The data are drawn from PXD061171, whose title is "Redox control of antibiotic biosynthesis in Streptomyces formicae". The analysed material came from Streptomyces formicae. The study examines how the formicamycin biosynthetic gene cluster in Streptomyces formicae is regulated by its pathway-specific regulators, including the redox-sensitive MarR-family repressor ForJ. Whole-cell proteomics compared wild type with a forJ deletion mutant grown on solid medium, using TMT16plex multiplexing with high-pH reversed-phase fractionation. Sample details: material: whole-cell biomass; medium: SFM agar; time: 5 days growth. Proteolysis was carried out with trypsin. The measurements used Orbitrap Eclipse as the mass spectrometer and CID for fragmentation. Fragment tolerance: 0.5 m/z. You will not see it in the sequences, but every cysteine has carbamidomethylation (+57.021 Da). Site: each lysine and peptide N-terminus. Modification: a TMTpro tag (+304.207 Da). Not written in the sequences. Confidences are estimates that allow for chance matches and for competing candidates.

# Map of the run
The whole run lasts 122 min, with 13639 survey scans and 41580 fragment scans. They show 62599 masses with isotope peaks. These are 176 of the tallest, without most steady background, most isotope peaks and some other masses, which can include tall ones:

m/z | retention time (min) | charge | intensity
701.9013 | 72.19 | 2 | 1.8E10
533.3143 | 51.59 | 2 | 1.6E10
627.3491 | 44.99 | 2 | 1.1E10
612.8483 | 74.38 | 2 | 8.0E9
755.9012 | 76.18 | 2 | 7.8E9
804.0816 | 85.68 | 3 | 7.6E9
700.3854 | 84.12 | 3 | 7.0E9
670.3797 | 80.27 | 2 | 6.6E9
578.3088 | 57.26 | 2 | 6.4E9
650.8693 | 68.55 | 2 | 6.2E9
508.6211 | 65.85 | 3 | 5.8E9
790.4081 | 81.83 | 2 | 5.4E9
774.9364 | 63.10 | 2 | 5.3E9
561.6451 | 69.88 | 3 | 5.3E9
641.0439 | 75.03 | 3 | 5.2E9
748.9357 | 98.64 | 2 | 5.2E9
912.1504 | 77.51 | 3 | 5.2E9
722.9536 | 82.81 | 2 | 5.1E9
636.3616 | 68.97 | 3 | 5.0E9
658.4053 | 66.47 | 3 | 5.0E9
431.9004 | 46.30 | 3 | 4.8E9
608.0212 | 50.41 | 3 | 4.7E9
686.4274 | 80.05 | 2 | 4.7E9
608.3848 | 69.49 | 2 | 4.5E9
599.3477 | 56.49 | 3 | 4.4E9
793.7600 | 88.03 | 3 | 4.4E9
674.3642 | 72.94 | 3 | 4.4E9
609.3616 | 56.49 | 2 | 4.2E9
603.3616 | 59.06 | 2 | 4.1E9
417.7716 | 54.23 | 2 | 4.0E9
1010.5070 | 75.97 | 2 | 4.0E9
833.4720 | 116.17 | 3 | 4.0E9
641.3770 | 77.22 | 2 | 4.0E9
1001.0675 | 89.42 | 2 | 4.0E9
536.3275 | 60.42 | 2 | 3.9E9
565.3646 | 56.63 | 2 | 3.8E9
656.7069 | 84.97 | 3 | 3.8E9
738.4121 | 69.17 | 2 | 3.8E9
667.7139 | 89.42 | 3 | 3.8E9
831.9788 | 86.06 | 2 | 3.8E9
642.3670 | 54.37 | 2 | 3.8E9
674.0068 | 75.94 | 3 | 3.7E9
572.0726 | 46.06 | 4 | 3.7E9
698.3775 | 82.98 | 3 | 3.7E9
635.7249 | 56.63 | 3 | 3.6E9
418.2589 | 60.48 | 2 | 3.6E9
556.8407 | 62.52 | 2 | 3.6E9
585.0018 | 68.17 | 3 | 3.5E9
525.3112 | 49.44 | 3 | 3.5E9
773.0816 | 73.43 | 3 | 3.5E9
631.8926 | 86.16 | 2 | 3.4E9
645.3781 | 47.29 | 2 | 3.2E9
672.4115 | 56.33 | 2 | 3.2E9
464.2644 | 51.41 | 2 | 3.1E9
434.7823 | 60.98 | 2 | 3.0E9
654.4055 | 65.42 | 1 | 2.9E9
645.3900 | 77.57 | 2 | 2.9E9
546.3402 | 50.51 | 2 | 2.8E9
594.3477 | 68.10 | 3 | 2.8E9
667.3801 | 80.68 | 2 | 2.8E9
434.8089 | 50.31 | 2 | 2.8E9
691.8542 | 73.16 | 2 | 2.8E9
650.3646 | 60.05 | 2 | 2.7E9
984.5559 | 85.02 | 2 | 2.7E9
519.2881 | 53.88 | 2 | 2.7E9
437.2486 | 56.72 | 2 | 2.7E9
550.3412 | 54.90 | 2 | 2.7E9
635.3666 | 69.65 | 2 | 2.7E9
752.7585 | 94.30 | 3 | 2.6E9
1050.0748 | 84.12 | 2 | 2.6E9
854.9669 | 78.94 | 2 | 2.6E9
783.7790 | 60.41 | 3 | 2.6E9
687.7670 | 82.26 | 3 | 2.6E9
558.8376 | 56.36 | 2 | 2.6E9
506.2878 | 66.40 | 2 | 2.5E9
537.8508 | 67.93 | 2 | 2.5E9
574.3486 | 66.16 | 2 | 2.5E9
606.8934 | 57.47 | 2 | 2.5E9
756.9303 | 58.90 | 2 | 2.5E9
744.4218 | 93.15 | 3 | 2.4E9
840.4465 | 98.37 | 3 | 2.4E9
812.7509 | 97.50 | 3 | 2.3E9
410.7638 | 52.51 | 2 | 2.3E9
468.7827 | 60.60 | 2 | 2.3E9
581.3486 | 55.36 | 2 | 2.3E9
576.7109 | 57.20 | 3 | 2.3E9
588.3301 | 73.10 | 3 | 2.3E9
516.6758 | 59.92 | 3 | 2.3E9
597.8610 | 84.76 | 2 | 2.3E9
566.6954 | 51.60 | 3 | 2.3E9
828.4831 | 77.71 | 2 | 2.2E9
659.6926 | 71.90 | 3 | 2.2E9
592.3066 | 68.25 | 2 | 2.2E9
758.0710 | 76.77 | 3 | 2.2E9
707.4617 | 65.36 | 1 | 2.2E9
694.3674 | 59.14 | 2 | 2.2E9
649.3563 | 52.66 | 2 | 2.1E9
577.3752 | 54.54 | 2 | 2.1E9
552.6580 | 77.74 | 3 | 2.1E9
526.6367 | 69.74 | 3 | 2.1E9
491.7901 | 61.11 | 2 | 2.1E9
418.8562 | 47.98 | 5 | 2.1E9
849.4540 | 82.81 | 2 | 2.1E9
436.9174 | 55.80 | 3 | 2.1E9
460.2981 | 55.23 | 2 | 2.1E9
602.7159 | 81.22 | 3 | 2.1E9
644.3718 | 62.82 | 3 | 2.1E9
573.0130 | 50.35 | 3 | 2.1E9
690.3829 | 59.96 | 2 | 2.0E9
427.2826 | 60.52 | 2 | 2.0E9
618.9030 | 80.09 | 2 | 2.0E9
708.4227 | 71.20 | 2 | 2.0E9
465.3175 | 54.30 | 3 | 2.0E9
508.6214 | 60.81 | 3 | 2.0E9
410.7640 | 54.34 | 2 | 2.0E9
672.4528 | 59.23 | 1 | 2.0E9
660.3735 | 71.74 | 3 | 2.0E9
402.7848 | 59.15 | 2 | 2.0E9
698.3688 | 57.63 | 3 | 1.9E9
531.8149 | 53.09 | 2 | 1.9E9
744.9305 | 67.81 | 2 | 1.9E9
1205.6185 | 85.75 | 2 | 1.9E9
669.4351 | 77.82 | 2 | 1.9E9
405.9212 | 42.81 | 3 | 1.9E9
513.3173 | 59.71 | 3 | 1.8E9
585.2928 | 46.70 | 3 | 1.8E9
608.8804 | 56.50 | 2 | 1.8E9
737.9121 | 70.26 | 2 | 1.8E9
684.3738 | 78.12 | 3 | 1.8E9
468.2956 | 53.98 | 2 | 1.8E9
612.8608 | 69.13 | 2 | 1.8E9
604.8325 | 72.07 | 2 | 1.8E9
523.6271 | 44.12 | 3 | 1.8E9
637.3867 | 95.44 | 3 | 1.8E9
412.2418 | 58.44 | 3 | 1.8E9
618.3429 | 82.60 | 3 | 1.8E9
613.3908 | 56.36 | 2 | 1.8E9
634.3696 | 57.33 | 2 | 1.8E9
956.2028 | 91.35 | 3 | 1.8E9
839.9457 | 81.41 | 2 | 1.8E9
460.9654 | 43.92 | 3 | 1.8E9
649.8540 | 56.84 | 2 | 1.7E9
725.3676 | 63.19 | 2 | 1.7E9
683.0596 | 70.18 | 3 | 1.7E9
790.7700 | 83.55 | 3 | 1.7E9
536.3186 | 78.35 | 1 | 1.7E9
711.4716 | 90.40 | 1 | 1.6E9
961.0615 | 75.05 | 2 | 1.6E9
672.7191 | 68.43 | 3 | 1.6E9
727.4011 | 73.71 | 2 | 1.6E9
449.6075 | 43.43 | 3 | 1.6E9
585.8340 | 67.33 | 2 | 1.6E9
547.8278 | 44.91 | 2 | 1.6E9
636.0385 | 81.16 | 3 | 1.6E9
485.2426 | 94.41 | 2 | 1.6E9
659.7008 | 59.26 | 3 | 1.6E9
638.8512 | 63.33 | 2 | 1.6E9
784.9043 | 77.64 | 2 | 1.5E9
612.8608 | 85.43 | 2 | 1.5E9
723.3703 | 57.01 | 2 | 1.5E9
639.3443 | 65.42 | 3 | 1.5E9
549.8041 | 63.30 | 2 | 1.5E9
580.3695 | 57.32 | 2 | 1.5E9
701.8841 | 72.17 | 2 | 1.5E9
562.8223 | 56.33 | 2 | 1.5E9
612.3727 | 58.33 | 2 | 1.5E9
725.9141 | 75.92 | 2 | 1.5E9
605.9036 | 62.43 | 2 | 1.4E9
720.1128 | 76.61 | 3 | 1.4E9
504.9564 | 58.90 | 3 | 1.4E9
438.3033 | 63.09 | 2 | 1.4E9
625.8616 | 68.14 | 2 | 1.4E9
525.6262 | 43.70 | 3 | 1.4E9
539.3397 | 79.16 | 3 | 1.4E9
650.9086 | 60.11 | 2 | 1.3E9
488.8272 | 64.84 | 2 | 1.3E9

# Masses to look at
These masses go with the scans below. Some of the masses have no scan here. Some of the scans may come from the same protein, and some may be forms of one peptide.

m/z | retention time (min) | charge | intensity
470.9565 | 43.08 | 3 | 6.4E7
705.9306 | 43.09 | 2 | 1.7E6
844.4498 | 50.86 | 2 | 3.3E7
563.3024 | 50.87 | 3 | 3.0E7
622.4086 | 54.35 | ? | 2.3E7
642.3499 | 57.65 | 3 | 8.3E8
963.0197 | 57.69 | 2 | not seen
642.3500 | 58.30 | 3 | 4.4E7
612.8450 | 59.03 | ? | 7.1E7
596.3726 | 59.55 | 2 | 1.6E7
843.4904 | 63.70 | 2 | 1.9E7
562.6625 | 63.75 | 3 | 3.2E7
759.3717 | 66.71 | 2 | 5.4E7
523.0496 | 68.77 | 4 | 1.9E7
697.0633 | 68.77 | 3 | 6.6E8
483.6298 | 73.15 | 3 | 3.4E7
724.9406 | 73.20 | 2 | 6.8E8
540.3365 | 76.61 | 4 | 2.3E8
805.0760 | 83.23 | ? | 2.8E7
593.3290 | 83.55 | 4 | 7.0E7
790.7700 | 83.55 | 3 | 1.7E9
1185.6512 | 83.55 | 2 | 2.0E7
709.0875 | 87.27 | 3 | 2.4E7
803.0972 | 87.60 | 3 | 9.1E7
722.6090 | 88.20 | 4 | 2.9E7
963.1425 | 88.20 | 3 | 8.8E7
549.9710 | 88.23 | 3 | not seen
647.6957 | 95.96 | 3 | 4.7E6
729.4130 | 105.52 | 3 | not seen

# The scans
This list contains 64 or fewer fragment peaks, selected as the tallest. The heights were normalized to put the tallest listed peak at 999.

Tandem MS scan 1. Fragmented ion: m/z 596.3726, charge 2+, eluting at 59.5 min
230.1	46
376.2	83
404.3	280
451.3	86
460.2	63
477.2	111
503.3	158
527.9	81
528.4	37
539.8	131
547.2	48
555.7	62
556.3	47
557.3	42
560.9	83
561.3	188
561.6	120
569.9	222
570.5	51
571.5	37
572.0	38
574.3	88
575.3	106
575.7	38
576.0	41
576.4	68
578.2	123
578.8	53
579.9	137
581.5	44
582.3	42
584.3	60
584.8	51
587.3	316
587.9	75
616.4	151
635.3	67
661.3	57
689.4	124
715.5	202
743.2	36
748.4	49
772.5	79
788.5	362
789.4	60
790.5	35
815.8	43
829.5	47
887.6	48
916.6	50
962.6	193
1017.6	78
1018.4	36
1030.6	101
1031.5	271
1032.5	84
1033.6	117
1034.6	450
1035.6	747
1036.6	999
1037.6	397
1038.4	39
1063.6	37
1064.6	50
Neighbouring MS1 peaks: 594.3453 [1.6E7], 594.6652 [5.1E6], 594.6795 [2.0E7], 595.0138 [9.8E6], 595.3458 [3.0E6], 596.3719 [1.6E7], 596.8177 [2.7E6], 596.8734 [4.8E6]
Ions assigned:
ion	m/z
y5	477.2
y7	689.4
y8	788.5
b1	404.3
b2	503.3
b3	616.4
b4	715.5
b5	772.5
b6	829.5
b7	916.6
b8	1017.6
y5-NH3	460.2
a1	376.2
precursor-H2O²⁺	587.3
y8 iso1	789.4
b8 iso1	1018.4
Peptide call: VVLVGGSTR
Chance of being right: 0.99
Other contenders: none close
Protein: Chaperone protein DnaK (dnaK, A0A291QBS4)

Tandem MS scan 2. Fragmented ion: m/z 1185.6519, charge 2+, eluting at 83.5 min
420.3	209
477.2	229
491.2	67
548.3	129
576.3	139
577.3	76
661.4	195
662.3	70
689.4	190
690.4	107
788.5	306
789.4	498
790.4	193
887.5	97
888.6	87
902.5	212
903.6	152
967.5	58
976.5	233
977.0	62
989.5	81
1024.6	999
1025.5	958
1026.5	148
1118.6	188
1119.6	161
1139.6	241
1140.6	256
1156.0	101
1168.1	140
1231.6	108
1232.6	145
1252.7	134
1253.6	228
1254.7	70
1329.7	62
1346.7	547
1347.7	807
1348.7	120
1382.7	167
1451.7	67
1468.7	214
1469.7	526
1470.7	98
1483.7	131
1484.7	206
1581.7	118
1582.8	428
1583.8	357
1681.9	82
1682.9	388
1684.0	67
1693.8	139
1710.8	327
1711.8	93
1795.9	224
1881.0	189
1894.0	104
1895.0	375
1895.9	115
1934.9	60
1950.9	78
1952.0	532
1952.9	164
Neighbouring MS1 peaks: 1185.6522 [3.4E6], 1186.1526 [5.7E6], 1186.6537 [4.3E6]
Compared with scan 1, this peptide measures about 1178.56 Da heavier. The peaks in common include that scan's y5, y7 and y8. Moved by the same mass: that scan's b1 to 1582.8 (b12 here), b2 to 1681.9 (b13 here), b4 to 1894.0 (b15 here).
Ions assigned:
ion	m/z
y5	477.2
y6	576.3
y7	689.4
y8	788.5
y9	887.5
y10	1024.6
y11	1139.6
y12	1252.7
y14	1468.7
y15	1581.7
b2	491.2
b3	548.3
b4	661.4
b5	789.4
b6	902.5
b7	989.5
b8	1118.6
b9	1231.6
b10	1346.7
b11	1483.7
b12	1582.8
b13	1681.9
b15	1894.0
y14-NH3	1451.7
b10-NH3	1329.7
b1 or y4	420.3
y19²⁺ or b16²⁺	976.5
b4 iso1	662.3
y7 iso1	690.4
b5 iso1	790.4
b6 iso1	903.6
b8 iso1	1119.6
b12 iso1	1583.8
Peptide call: DAGIQLSEIDHVVLVGGSTR
Chance of being right: 0.99
Other contenders: none close
Protein: Chaperone protein DnaK (dnaK, A0A291QBS4)

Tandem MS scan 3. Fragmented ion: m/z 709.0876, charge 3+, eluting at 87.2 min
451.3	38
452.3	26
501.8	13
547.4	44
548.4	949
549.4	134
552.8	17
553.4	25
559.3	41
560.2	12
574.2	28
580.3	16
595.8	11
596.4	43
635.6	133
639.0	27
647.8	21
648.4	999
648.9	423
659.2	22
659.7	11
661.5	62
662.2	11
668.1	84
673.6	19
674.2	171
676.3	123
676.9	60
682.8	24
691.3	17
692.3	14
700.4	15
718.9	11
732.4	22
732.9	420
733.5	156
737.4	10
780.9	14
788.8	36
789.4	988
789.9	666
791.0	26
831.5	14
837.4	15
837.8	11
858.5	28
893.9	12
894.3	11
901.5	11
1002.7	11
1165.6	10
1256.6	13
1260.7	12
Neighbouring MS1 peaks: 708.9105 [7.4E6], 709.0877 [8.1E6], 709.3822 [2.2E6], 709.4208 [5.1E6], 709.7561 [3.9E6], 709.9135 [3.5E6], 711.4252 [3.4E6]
Ions assigned:
ion	m/z
y1	451.3
y2	548.4
y3	661.5
b8	1165.6
b9²⁺	647.8
b10²⁺	676.3
b11²⁺	732.9
b12²⁺	789.4
y7-H2O²⁺	553.4
b9-H2O²⁺	639.0
a3	547.4
y2 iso1	549.4
Peptide call: VNGVNLTYEGLIPK
Chance of being right: 0.99
Other contenders: none close
Protein: UvrABC system protein A (J4032_18685, A0ABY3WKX6)

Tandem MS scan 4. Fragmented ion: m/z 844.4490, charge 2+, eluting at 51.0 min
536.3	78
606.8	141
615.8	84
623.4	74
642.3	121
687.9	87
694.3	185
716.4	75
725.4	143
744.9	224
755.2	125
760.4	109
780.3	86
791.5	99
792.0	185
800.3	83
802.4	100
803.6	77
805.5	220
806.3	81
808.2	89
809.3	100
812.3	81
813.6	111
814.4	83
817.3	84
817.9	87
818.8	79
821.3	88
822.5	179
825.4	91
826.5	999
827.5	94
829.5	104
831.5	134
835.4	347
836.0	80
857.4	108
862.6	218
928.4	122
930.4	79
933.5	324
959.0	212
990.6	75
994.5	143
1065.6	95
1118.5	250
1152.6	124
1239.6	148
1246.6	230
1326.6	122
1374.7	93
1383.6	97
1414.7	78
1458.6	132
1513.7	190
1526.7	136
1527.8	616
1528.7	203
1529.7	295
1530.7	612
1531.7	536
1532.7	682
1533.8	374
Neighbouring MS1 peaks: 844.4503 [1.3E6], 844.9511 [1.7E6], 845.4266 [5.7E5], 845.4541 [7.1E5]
Ions assigned:
ion	m/z
y7	760.4
y8	831.5
y9	994.5
y10	1065.6
y11	1152.6
y12	1239.6
y13	1326.6
b3	536.3
b4	623.4
b5	694.3
b6	857.4
b7	928.4
b12	1414.7
b13	1513.7
a6	829.5
precursor-H2O²⁺	835.4
Peptide call: GSSSAYASNTALVR
Chance of being right: 0.99
Other contenders: none close
Protein: Gamma-glutamyl phosphate reductase (proA, A0A291Q8B3)

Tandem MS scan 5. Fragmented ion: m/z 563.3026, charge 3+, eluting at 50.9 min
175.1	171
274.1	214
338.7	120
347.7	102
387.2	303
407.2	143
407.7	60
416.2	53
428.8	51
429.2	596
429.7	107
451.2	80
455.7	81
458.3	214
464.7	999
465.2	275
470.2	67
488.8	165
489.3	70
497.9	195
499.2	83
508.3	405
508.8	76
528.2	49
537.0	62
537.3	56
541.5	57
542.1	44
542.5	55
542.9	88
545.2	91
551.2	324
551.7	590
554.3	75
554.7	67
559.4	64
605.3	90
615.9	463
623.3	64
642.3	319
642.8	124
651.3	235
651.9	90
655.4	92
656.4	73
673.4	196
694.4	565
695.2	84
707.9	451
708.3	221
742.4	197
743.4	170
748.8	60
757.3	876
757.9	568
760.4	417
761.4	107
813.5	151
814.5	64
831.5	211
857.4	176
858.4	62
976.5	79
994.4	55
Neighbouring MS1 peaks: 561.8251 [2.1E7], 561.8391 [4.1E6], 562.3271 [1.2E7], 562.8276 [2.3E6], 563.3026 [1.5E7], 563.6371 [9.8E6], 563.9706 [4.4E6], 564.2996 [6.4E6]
Same neutral mass as scan 4, in a different charge state and at about the same time. Recurring here: that scan's b4, b5, b6, y7, y8 and y9.
Ions assigned:
ion	m/z
y1	175.1
y2	274.1
y3	387.2
y4	458.3
y5	559.4
y6	673.4
y7	760.4
y8	831.5
y8²⁺	416.2
y9	994.4
y9²⁺	497.9
b4	623.3
b5	694.4
b5²⁺	347.7
b6	857.4
b6²⁺	429.2
b7²⁺	464.7
b10²⁺	615.9
b11²⁺	651.3
b12²⁺	707.9
b13²⁺	757.3
y7-H2O	742.4
y8-H2O	813.5
y8-H2O²⁺	407.2
y9-H2O	976.5
y9-H2O²⁺	488.8
b4-H2O	605.3
b7-H2O²⁺	455.7
b8-H2O²⁺	499.2
b11-H2O²⁺	642.3
a3 or b8²⁺	508.3
y7 iso1	761.4
b6 iso1	858.4
Peptide call: GSSSAYASNTALVR
Chance of being right: 0.99
Other contenders: none close
Protein: Gamma-glutamyl phosphate reductase (proA, A0A291Q8B3)

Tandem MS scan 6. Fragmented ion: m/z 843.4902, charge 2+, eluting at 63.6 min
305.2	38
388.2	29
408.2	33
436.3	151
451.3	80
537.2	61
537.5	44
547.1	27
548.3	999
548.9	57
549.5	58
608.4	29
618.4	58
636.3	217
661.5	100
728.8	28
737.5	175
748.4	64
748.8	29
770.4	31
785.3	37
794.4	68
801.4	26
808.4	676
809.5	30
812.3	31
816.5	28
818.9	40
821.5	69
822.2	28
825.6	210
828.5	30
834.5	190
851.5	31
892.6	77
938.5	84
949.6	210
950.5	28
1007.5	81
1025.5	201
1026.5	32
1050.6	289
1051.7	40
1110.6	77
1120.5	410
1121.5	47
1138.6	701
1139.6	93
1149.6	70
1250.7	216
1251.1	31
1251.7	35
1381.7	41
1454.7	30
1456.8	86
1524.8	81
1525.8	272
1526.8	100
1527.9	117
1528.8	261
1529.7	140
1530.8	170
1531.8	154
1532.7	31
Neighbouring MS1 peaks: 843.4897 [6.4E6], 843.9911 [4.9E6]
Ions assigned:
ion	m/z
y1	451.3
y2	548.3
y3	661.5
y4	748.4
y6	892.6
y7	949.6
y8	1050.6
y9	1149.6
y10	1250.7
b1	436.3
b2	537.2
b3	636.3
b4	737.5
b5	794.4
b6	851.5
b7	938.5
b8	1025.5
b9	1138.6
b3-H2O	618.4
b8-H2O	1007.5
b9-H2O	1120.5
a1	408.2
a3	608.4
a9	1110.6
precursor-H2O²⁺	834.5
y7 iso1	950.5
b8 iso1	1026.5
y8 iso1	1051.7
b9-H2O iso1	1121.5
b9 iso1	1139.6
Peptide call: MTVTGGSSLPK
Chance of being right: 0.99
Other contenders: none close
Protein: Chaperone protein DnaK (dnaK, A0A291QBS4)

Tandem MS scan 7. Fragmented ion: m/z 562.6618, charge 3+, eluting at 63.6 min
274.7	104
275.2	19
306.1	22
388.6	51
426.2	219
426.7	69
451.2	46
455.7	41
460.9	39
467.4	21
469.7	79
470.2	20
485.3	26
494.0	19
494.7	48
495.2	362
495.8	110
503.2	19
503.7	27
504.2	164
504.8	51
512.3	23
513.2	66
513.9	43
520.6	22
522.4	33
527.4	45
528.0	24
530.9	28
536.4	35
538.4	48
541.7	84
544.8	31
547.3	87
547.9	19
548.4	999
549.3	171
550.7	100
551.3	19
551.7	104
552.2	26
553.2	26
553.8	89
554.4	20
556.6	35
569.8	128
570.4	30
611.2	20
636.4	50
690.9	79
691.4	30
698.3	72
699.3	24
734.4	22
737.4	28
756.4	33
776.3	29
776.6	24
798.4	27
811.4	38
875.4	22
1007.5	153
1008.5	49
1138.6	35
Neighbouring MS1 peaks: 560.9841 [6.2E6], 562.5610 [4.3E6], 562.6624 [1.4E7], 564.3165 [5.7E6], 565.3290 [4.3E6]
The same neutral mass as scan 6, at another charge and at about the same time. Shared peaks include scan 6's b3, b4, b9, y1 and y2.
Ions assigned:
ion	m/z
y1	451.2
y2	548.4
y2²⁺	274.7
b3	636.4
b4	737.4
b6²⁺	426.2
b7²⁺	469.7
b8²⁺	513.2
b9	1138.6
b9²⁺	569.8
b8-H2O	1007.5
b8-H2O²⁺	504.2
y2 iso1	549.3
b8-H2O iso1	1008.5
Peptide call: MTVTGGSSLPK
Chance of being right: 0.90
Other contenders: none close
Protein: Chaperone protein DnaK (dnaK, A0A291QBS4)

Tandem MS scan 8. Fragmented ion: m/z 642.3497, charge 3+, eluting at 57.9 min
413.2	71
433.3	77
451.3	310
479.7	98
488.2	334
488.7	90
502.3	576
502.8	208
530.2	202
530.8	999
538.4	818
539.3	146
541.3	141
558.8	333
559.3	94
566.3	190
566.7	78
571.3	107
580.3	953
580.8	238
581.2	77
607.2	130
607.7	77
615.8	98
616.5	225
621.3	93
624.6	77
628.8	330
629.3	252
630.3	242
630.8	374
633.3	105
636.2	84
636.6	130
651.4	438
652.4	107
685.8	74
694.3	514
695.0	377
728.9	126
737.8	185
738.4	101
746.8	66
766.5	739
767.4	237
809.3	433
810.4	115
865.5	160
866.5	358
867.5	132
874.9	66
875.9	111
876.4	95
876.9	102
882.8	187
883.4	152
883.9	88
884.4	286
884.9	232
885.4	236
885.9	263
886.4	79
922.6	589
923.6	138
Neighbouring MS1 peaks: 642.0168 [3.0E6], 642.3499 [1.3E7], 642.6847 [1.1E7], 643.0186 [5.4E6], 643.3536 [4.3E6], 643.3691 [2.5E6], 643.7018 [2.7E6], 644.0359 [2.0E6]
Ions assigned:
ion	m/z
y1	451.3
y2	538.4
y3	651.4
y4	766.5
y5	865.5
y6	922.6
y8²⁺	558.8
y9²⁺	616.5
y11²⁺	746.8
b4	809.3
b5	866.5
b6²⁺	502.3
b8²⁺	580.8
b3 or b10²⁺	694.3
b11²⁺ or y11-H2O²⁺	737.8
precursor-H2O³⁺	636.6
y2 iso1	539.3
y3 iso1	652.4
y4 iso1	767.4
b4 iso1	810.4
b5 iso1	867.5
y6 iso1	923.6
Peptide call: QFNN(deam)GHGVDLSK
Chance of being right: 0.40
Other contenders: QFN(deam)NGHGVDLSK - 0.40; Q(deam)FNNGHGVDLSK - 0.05
Protein: Chaperone protein DnaK (dnaK, A0A291QBS4)

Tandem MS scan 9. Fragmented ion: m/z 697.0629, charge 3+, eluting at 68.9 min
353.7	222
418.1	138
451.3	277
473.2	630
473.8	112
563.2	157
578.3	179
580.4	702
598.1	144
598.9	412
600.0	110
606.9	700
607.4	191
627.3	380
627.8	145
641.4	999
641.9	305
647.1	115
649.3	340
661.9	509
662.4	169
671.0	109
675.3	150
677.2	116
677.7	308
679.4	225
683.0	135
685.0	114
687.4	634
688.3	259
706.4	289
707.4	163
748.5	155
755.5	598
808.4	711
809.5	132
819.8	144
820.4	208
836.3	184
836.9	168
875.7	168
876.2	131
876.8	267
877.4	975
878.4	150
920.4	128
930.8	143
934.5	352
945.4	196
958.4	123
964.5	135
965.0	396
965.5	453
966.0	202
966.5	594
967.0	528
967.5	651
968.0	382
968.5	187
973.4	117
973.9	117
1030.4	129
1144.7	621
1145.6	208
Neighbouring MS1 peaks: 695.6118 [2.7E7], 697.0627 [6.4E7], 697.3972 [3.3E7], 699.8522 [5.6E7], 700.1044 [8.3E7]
Ions assigned:
ion	m/z
y1	451.3
y2	580.4
y4	808.4
y5	945.4
y5²⁺	473.2
y7²⁺	578.3
y8²⁺	606.9
y13²⁺	836.9
b1	418.1
b5	748.5
b6	877.4
b7	934.5
b9	1144.7
b10²⁺	641.4
b12²⁺	755.5
b13²⁺	820.4
y4 iso1	809.5
b6 iso1	878.4
b9 iso1	1145.6
Peptide call: ITASAEGPLHLDEK
Chance of being right: 0.99
Other contenders: none close
Protein: Chaperone protein DnaK (dnaK, A0A291QBS4)

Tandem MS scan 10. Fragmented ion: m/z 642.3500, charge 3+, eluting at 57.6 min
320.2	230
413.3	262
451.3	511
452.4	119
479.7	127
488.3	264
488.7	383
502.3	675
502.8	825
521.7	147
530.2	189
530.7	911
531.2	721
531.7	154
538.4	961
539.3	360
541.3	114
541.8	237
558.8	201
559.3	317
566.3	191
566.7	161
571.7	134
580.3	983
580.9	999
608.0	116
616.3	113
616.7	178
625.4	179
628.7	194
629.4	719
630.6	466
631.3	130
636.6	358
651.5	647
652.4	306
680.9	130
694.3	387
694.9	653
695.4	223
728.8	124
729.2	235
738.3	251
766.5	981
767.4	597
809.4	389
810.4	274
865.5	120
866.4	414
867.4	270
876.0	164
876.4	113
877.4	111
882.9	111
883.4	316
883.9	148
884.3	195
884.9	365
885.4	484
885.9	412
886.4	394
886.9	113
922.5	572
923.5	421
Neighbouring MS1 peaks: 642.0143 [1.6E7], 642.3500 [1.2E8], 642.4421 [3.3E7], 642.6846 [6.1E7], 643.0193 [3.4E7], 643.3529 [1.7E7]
Ions assigned:
ion	m/z
y1	451.3
y2	538.4
y3	651.5
y4	766.5
y5	865.5
y6	922.5
y7²⁺	530.2
y8²⁺	558.8
y9²⁺	616.7
b4	809.4
b5	866.4
b6²⁺	502.3
b2 or b8²⁺	580.3
b10²⁺ or b3	694.3
precursor-H2O³⁺	636.6
y1 iso1	452.4
y2 iso1	539.3
y3 iso1	652.4
y4 iso1	767.4
b5 iso1	867.4
y6 iso1	923.5
Peptide call: QFNN(deam)GHGVDLSK
Chance of being right: 0.50
Other contenders: QFN(deam)NGHGVDLSK - 0.25; Q(deam)FNNGHGVDLSK - 0.20
Protein: Chaperone protein DnaK (dnaK, A0A291QBS4)

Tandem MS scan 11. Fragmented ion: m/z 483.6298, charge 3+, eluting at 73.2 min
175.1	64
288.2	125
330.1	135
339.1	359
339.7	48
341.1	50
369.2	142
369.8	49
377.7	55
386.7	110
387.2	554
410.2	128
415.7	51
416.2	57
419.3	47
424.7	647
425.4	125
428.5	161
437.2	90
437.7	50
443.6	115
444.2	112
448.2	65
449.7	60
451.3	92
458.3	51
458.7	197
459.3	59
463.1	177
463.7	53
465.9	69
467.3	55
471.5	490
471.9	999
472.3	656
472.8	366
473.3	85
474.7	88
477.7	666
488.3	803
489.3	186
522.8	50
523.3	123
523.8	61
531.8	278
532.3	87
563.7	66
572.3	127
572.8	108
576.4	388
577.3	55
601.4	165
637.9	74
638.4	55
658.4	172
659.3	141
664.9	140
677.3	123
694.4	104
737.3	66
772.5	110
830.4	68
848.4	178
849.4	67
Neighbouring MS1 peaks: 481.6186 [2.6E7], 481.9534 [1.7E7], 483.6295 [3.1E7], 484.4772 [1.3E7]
Ions assigned:
ion	m/z
y1	175.1
y2	288.2
y3	387.2
y4	488.3
y5	601.4
y6	658.4
y7	772.5
y7²⁺	386.7
y8²⁺	437.2
b3	576.4
b4	677.3
b6	848.4
b6²⁺	424.7
b8²⁺	531.8
b10²⁺	637.9
y7-H2O²⁺	377.7
b6-H2O	830.4
b7-H2O²⁺	472.3
b8-H2O²⁺	522.8
b9-H2O²⁺	572.3
precursor-H2O³⁺	477.7
y4 iso1	489.3
b3 iso1	577.3
b6 iso1	849.4
Peptide call: GTLTNGLTVLR
Chance of being right: 0.99
Other contenders: none close
Protein: Zinc protease (KY5_5974, A0A291QHB9)

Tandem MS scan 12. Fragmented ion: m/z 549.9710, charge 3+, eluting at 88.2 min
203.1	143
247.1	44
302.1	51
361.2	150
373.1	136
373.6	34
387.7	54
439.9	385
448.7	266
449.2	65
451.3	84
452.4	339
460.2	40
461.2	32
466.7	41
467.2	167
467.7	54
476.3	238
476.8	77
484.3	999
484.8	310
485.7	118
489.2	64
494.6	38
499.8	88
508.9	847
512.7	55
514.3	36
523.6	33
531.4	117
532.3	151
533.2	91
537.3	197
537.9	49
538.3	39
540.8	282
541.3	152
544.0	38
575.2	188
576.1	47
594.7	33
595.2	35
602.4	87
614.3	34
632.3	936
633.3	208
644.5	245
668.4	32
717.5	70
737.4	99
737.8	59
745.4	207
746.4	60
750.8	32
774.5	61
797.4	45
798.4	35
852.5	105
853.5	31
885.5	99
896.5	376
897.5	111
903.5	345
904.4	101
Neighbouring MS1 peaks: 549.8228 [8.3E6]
Ions assigned:
ion	m/z
y2	361.2
y3	460.2
y4	575.2
y5	632.3
y6	745.4
y6²⁺	373.1
b2	531.4
b3	602.4
b4	717.5
b5	774.5
b6	903.5
b6²⁺	452.4
b7²⁺	508.9
b8²⁺	537.3
b10²⁺	644.5
b11²⁺	737.4
y5-H2O	614.3
b6-H2O	885.5
b7-H2O²⁺	499.8
y4 iso1	576.1
y5 iso1	633.3
b6 iso1	904.4
Peptide call: LIADGELGDVWR
Chance of being right: 0.99
Other contenders: none close
Protein: Myo-inositol 2-dehydrogenase (KY5_3005, A0A291Q973)

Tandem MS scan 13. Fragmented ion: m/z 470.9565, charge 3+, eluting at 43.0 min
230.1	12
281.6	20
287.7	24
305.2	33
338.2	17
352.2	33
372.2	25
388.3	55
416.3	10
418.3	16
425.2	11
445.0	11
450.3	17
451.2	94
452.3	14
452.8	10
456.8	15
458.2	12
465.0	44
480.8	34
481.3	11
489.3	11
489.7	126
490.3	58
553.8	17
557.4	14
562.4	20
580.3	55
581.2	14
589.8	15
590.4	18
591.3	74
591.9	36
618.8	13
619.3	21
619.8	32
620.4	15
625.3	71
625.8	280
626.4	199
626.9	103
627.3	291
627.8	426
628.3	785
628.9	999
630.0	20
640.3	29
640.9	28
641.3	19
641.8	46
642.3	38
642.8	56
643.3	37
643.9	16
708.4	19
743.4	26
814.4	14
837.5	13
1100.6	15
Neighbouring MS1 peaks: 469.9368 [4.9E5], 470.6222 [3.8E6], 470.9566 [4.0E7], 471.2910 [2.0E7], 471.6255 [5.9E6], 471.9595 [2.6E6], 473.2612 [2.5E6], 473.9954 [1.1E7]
Ions assigned:
ion	m/z
y1	451.2
y2	580.3
b2²⁺	287.7
b3²⁺	352.2
b6²⁺	480.8
y2-H2O	562.4
b4-NH3	743.4
precursor-H2O³⁺	465.0
y1 iso1	452.3
y2 iso1	581.2
Peptide call: LREGAEK
Chance of being right: 0.90
Other contenders: none close
Protein: a variant or close relative of Chaperone protein DnaK (dnaK, A0A291QBS4)

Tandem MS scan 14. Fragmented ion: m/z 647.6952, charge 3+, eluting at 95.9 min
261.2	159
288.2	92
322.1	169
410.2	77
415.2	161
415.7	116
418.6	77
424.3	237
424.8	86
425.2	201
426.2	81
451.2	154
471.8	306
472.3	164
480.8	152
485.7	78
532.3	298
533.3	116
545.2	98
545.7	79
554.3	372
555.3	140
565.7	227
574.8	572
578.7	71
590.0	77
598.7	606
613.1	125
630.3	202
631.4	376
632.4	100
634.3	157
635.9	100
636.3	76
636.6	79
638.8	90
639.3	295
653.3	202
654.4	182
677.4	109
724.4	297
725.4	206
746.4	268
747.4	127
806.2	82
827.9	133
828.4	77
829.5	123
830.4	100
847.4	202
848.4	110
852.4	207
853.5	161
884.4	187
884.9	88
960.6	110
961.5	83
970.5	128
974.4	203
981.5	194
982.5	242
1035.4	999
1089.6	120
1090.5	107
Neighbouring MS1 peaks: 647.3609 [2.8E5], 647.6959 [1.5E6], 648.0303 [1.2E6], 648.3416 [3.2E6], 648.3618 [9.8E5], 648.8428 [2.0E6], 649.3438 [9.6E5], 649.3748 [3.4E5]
Ions assigned:
ion	m/z
y2	288.2
y3	425.2
y4	554.3
y5	653.3
y6	724.4
y7	852.4
y8	981.5
y10²⁺	598.7
b3	532.3
b4	631.4
b5	746.4
b6	847.4
b7	960.6
b7²⁺	480.8
b8	1089.6
b8²⁺	545.2
b13²⁺	827.9
b14²⁺	884.4
b2-H2O	415.2
b6-H2O	829.5
b7-H2O²⁺	471.8
b10-H2O²⁺	635.9
y3 iso1	426.2
b3 iso1	533.3
y4 iso1	555.3
b4 iso1	632.4
b5 iso1	747.4
b6 iso1	848.4
b7 iso1	961.5
Peptide call: AGVVDTLEQAVEHIR
Chance of being right: 0.99
Other contenders: none close
Protein: Gamma-glutamyl phosphate reductase (proA, A0A291Q8B3)

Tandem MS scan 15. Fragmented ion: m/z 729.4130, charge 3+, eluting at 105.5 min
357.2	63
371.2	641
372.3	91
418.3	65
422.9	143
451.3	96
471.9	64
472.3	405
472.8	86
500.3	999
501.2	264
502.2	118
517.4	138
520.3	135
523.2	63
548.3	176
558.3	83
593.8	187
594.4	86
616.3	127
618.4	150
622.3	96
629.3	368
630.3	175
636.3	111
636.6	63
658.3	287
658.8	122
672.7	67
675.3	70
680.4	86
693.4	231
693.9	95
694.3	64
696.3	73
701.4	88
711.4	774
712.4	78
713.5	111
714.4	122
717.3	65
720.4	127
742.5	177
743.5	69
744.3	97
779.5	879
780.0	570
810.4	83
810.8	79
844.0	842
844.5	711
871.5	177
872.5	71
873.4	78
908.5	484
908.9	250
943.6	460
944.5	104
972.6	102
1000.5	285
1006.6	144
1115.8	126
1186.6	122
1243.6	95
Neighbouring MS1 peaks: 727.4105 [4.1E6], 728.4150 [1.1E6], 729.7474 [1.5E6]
Ions assigned:
ion	m/z
y3	371.2
y4	500.3
y5	629.3
y6	742.5
y7	871.5
y8	1000.5
y11	1243.6
y11²⁺	622.3
b1	418.3
b2	517.4
b3	618.4
b5	844.5
b6	943.6
b6²⁺	472.3
b8	1115.8
b8²⁺	558.3
b10²⁺	658.3
b12²⁺	779.5
b13²⁺	844.0
b14²⁺	908.5
b16²⁺	1006.6
b4-H2O	713.5
y10²⁺ or b9²⁺	593.8
y10 or b9	1186.6
y3 iso1	372.3
y4 iso1	501.2
y5 iso1	630.3
y6 iso1	743.5
y7 iso1	872.5
b6 iso1	944.5
Peptide call: LVTILVGDAEEIEEPVR
Chance of being right: 0.99
Other contenders: none close
Protein: Zinc protease (KY5_5974, A0A291QHB9)

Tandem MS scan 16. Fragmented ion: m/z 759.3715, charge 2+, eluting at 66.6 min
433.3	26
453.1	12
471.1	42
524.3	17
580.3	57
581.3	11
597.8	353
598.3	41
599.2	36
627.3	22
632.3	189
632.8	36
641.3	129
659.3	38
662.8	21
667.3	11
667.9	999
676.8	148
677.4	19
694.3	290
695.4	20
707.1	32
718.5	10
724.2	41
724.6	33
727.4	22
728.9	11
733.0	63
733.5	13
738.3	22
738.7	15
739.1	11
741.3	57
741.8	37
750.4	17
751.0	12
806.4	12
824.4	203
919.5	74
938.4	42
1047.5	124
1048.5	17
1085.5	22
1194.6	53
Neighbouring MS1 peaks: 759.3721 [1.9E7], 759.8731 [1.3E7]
Ions assigned:
ion	m/z
y4	471.1
y6	727.4
y7	824.4
y8	938.4
y9	1085.5
b1	433.3
b2	580.3
b3	694.3
b5	919.5
b6	1047.5
b7	1194.6
y7-H2O	806.4
b3-NH3	677.4
b3 iso1	695.4
b6 iso1	1048.5
Peptide call: QFNPQQM(ox)SAF
Chance of being right: 0.99
Other contenders: none close
Protein: Chaperone protein DnaK (dnaK, A0A291QBS4)

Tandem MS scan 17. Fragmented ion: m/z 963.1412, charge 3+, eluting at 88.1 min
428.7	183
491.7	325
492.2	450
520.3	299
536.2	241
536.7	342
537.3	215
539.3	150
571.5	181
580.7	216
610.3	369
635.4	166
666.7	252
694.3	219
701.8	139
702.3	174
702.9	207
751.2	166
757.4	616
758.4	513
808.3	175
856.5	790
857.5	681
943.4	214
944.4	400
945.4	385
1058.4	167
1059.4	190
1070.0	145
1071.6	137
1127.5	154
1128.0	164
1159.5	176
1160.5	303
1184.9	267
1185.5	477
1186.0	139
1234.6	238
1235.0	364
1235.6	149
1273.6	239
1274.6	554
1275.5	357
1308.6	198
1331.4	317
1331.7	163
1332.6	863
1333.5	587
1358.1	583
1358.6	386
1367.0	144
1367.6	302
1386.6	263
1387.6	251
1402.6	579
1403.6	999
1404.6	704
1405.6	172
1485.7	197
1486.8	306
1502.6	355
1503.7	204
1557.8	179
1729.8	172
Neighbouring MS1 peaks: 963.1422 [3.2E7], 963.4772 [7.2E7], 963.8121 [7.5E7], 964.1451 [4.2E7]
Ions assigned:
ion	m/z
y4	520.3
y5	635.4
y8	944.4
y9	1058.4
y10	1159.5
y11	1274.6
y12²⁺	666.7
y13	1402.6
y13²⁺	701.8
y14²⁺	751.2
y15²⁺	808.3
y16	1729.8
b2	539.3
b3	610.3
b4	757.4
b5	856.5
b5²⁺	428.7
b6	943.4
b8	1071.6
b8²⁺	536.2
b10	1273.6
b11	1386.6
b12	1485.7
b19²⁺	1070.0
b20²⁺	1127.5
b21²⁺	1184.9
y11 iso1	1275.5
b11 iso1	1387.6
Peptide call: YAAFVSGASDLVAGDTNGHDDVFVR
Chance of being right: 0.99
Other contenders: none close
Protein: WD40 domain protein beta Propeller (KY5_5701, A0A291QG87)

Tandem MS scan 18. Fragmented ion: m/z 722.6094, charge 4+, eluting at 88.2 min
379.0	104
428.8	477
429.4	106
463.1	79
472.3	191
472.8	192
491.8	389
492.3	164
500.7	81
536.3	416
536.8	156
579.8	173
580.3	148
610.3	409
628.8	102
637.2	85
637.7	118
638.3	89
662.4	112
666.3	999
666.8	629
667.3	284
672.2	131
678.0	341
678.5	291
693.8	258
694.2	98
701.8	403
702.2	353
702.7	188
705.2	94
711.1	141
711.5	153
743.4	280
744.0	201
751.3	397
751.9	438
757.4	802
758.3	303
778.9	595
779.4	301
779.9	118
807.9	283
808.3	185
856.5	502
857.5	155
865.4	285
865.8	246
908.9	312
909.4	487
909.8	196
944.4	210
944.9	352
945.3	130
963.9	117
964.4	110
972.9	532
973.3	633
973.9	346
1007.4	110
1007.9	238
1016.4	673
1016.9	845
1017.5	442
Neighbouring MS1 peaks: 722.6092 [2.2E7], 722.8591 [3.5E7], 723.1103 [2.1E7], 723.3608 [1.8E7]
The same neutral mass as scan 17, in a different charge state and at about the same time. The peaks in common include scan 17's b3, b4, b5, y8, y12²⁺ and y13²⁺.
Ions assigned:
ion	m/z
y8	944.4
y12²⁺	666.3
y13²⁺	701.8
y14²⁺	751.9
y17²⁺	909.4
y18²⁺	944.9
y19²⁺	973.3
y20²⁺	1016.9
b3	610.3
b4	757.4
b5	856.5
b12²⁺	743.4
b13²⁺	778.9
y15²⁺ or b14²⁺	807.9
y16²⁺ or b15²⁺	865.4
b4 iso1	758.3
b5 iso1	857.5
Peptide call: YAAFVSGASDLVAGDTNGHDDVFVR
Chance of being right: 0.99
Other contenders: none close
Protein: WD40 domain protein beta Propeller (KY5_5701, A0A291QG87)

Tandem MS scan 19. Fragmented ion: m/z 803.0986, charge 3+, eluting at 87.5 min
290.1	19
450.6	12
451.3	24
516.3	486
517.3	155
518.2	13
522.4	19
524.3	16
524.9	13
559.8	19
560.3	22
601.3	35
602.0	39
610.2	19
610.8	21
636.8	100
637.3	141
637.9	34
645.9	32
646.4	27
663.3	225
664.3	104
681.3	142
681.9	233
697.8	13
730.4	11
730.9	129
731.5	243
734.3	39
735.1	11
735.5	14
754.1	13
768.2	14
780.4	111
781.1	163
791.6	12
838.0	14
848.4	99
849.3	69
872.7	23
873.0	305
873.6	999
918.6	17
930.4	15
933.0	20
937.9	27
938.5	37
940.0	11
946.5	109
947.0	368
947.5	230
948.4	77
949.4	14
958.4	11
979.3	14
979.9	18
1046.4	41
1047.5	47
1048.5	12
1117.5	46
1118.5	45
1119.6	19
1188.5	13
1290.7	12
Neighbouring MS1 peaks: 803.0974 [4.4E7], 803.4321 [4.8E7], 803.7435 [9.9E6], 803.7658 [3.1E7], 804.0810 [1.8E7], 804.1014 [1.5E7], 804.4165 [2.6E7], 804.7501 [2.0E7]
Ions assigned:
ion	m/z
y4	516.3
y5	663.3
y6	734.3
y7	848.4
y8	947.5
y9	1046.4
y10	1117.5
b3	560.3
b8	1047.5
b13²⁺	730.9
b14²⁺	780.4
b16²⁺	873.0
b17²⁺	947.0
b10-H2O²⁺	601.3
y4 iso1	517.3
y5 iso1	664.3
y6 iso1	735.1
y7 iso1	849.3
y8 iso1	948.4
b8 iso1	1048.5
Peptide call: LAATGTVEATAAVVNAFPEDR
Chance of being right: 0.99
Other contenders: none close
Protein: Zinc protease (KY5_5974, A0A291QHB9)

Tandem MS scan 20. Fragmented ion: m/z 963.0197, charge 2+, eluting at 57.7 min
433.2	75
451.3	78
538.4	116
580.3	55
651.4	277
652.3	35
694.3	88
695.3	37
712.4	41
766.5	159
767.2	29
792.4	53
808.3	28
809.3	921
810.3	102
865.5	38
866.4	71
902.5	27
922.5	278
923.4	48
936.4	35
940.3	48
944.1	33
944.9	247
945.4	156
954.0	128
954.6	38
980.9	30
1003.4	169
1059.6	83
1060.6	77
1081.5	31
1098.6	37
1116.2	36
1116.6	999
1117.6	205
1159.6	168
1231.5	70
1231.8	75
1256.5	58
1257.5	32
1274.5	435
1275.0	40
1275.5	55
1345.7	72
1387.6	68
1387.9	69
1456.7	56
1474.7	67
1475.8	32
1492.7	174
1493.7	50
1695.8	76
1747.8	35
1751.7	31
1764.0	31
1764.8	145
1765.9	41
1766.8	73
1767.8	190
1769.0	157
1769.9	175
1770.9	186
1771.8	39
Ions assigned:
ion	m/z
y1	451.3
y2	538.4
y3	651.4
y4	766.5
y5	865.5
y6	922.5
y7	1059.6
y8	1116.6
y10	1345.7
y11	1492.7
b3	694.3
b4	809.3
b5	866.4
b6	1003.4
b8	1159.6
b9	1274.5
b10	1387.6
y8-H2O	1098.6
b4-NH3	792.4
b9-H2O	1256.5
b11-H2O	1456.7
precursor-H2O²⁺	954.0
y3 iso1	652.3
b3 iso1	695.3
b4 iso1	810.3
y6 iso1	923.4
y8 iso1	1117.6
y11 iso1	1493.7
Peptide call: QFNN(deam)GHGVDLSK
Chance of being right: 0.99
Other contenders: none close
Protein: Chaperone protein DnaK (dnaK, A0A291QBS4)

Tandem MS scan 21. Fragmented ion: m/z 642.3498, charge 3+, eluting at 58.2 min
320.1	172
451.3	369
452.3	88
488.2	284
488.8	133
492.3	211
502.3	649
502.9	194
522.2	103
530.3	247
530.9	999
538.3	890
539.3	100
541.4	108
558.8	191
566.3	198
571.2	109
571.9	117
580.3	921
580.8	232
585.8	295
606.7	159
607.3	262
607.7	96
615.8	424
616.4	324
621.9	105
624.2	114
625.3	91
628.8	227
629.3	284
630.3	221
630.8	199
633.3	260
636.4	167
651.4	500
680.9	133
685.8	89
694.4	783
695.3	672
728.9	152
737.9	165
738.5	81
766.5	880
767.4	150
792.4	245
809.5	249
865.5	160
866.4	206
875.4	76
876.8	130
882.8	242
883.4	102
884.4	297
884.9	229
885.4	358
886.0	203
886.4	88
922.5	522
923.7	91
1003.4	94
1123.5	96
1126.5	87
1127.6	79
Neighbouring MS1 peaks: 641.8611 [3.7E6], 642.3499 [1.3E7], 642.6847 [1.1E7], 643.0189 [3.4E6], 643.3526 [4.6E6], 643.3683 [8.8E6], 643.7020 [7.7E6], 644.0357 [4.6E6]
The same neutral mass as scan 20, at another charge. A modification may sit on another residue here, which would move the fragments between the two sites. Recurring here: scan 20's b5, b6, y1, y2, y3, y4, y5 and y6.
Ions assigned:
ion	m/z
y1	451.3
y2	538.3
y3	651.4
y4	766.5
y5	865.5
y6	922.5
y7²⁺	530.3
y8²⁺	558.8
y9²⁺	615.8
b4	809.5
b5	866.4
b6	1003.4
b6²⁺	502.3
b7²⁺	530.9
b10²⁺	694.4
b8-H2O²⁺	571.2
b9-H2O²⁺	628.8
b11-H2O²⁺	728.9
b8²⁺ or b2	580.3
b11²⁺ or y11-H2O²⁺	737.9
precursor-H2O³⁺	636.4
y1 iso1	452.3
y2 iso1	539.3
y4 iso1	767.4
y6 iso1	923.7
Peptide call: QFN(deam)NGHGVDLSK
Chance of being right: 0.60
Other contenders: Q(deam)FNNGHGVDLSK - 0.20; QFNN(deam)GHGVDLSK - 0.15
Protein: Chaperone protein DnaK (dnaK, A0A291QBS4)

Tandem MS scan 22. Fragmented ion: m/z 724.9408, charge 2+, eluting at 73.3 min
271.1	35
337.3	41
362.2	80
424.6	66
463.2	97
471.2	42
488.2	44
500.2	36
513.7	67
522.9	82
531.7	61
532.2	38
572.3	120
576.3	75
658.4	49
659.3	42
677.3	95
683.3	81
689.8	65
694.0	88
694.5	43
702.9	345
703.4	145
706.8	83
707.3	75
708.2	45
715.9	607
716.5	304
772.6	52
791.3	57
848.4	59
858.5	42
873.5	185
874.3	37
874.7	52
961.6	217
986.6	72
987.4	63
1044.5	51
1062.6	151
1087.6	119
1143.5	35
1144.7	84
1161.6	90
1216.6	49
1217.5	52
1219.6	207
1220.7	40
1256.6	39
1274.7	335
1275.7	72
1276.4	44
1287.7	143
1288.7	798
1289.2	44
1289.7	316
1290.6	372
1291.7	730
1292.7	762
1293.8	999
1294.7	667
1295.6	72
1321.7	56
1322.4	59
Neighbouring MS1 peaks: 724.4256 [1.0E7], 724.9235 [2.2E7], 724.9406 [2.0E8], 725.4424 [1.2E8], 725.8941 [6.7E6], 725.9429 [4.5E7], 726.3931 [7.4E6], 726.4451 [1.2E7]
Same neutral mass as scan 11, at another charge and at about the same time. Recurring here: scan 11's b3, b4, b6, y4, y6 and y7.
Ions assigned:
ion	m/z
y4	488.2
y6	658.4
y7	772.6
y8	873.5
y9	986.6
y10	1087.6
b1	362.2
b2	463.2
b3	576.3
b4	677.3
b5	791.3
b6	848.4
b7	961.6
b8	1062.6
b9	1161.6
b10	1274.7
y2-NH3	271.1
y4-NH3	471.2
b9-NH3	1144.7
b10-H2O	1256.6
precursor-H2O²⁺	715.9
y8 iso1	874.3
b10 iso1	1275.7
Peptide call: GTLTNGLTVLR
Chance of being right: 0.99
Other contenders: none close
Protein: Zinc protease (KY5_5974, A0A291QHB9)

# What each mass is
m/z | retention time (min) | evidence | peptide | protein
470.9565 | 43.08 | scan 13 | LREGAEK | a variant or close relative of dnaK
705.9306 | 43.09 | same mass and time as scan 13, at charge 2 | LREGAEK | a variant or close relative of dnaK
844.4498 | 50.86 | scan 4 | GSSSAYASNTALVR | proA
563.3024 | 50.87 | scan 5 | GSSSAYASNTALVR | proA
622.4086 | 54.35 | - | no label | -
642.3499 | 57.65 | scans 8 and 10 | QFNN(deam)GHGVDLSK (site uncertain) | dnaK
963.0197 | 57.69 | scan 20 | QFNN(deam)GHGVDLSK | dnaK
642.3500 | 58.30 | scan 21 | QFN(deam)NGHGVDLSK (site uncertain) | dnaK
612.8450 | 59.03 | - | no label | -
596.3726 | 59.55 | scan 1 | VVLVGGSTR | dnaK
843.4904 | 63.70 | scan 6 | MTVTGGSSLPK | dnaK
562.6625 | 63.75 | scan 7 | MTVTGGSSLPK | dnaK
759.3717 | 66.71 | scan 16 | QFNPQQM(ox)SAF | dnaK
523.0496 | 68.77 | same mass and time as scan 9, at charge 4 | ITASAEGPLHLDEK | dnaK
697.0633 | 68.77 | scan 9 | ITASAEGPLHLDEK | dnaK
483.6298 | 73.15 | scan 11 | GTLTNGLTVLR | Zinc protease (A0A291QHB9)
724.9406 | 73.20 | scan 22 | GTLTNGLTVLR | Zinc protease (A0A291QHB9)
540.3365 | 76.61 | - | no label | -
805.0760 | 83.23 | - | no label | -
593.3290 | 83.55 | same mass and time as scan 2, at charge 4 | DAGIQLSEIDHVVLVGGSTR | dnaK
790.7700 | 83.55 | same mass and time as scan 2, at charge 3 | DAGIQLSEIDHVVLVGGSTR | dnaK
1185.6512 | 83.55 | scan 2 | DAGIQLSEIDHVVLVGGSTR | dnaK
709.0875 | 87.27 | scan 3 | VNGVNLTYEGLIPK | UvrABC system protein A (A0ABY3WKX6)
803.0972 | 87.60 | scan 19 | LAATGTVEATAAVVNAFPEDR | Zinc protease (A0A291QHB9)
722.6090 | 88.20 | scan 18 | YAAFVSGASDLVAGDTNGHDDVFVR | WD40 domain protein beta Propeller (A0A291QG87)
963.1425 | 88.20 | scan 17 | YAAFVSGASDLVAGDTNGHDDVFVR | WD40 domain protein beta Propeller (A0A291QG87)
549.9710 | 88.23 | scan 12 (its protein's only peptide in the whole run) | LIADGELGDVWR | Myo-inositol 2-dehydrogenase (A0A291Q973) (rests on one peptide)
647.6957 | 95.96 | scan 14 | AGVVDTLEQAVEHIR | proA
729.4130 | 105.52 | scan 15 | LVTILVGDAEEIEEPVR | Zinc protease (A0A291QHB9)

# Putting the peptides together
- Scans 1, 2, 6, 7, 8, 9, 10, 13, 16, 20 and 21: 7 peptides of Chaperone protein DnaK (dnaK, A0A291QBS4) or of its close relatives.
- Scans 4, 5 and 14: 2 peptides of Gamma-glutamyl phosphate reductase (proA, A0A291Q8B3). These scans cover residues 158-171 and 334-348 of its 430 residues.
- Scans 11, 15, 19 and 22: 3 peptides of Zinc protease (KY5_5974, A0A291QHB9). These scans cover residues 29-39 and 412-449 of its 461 residues.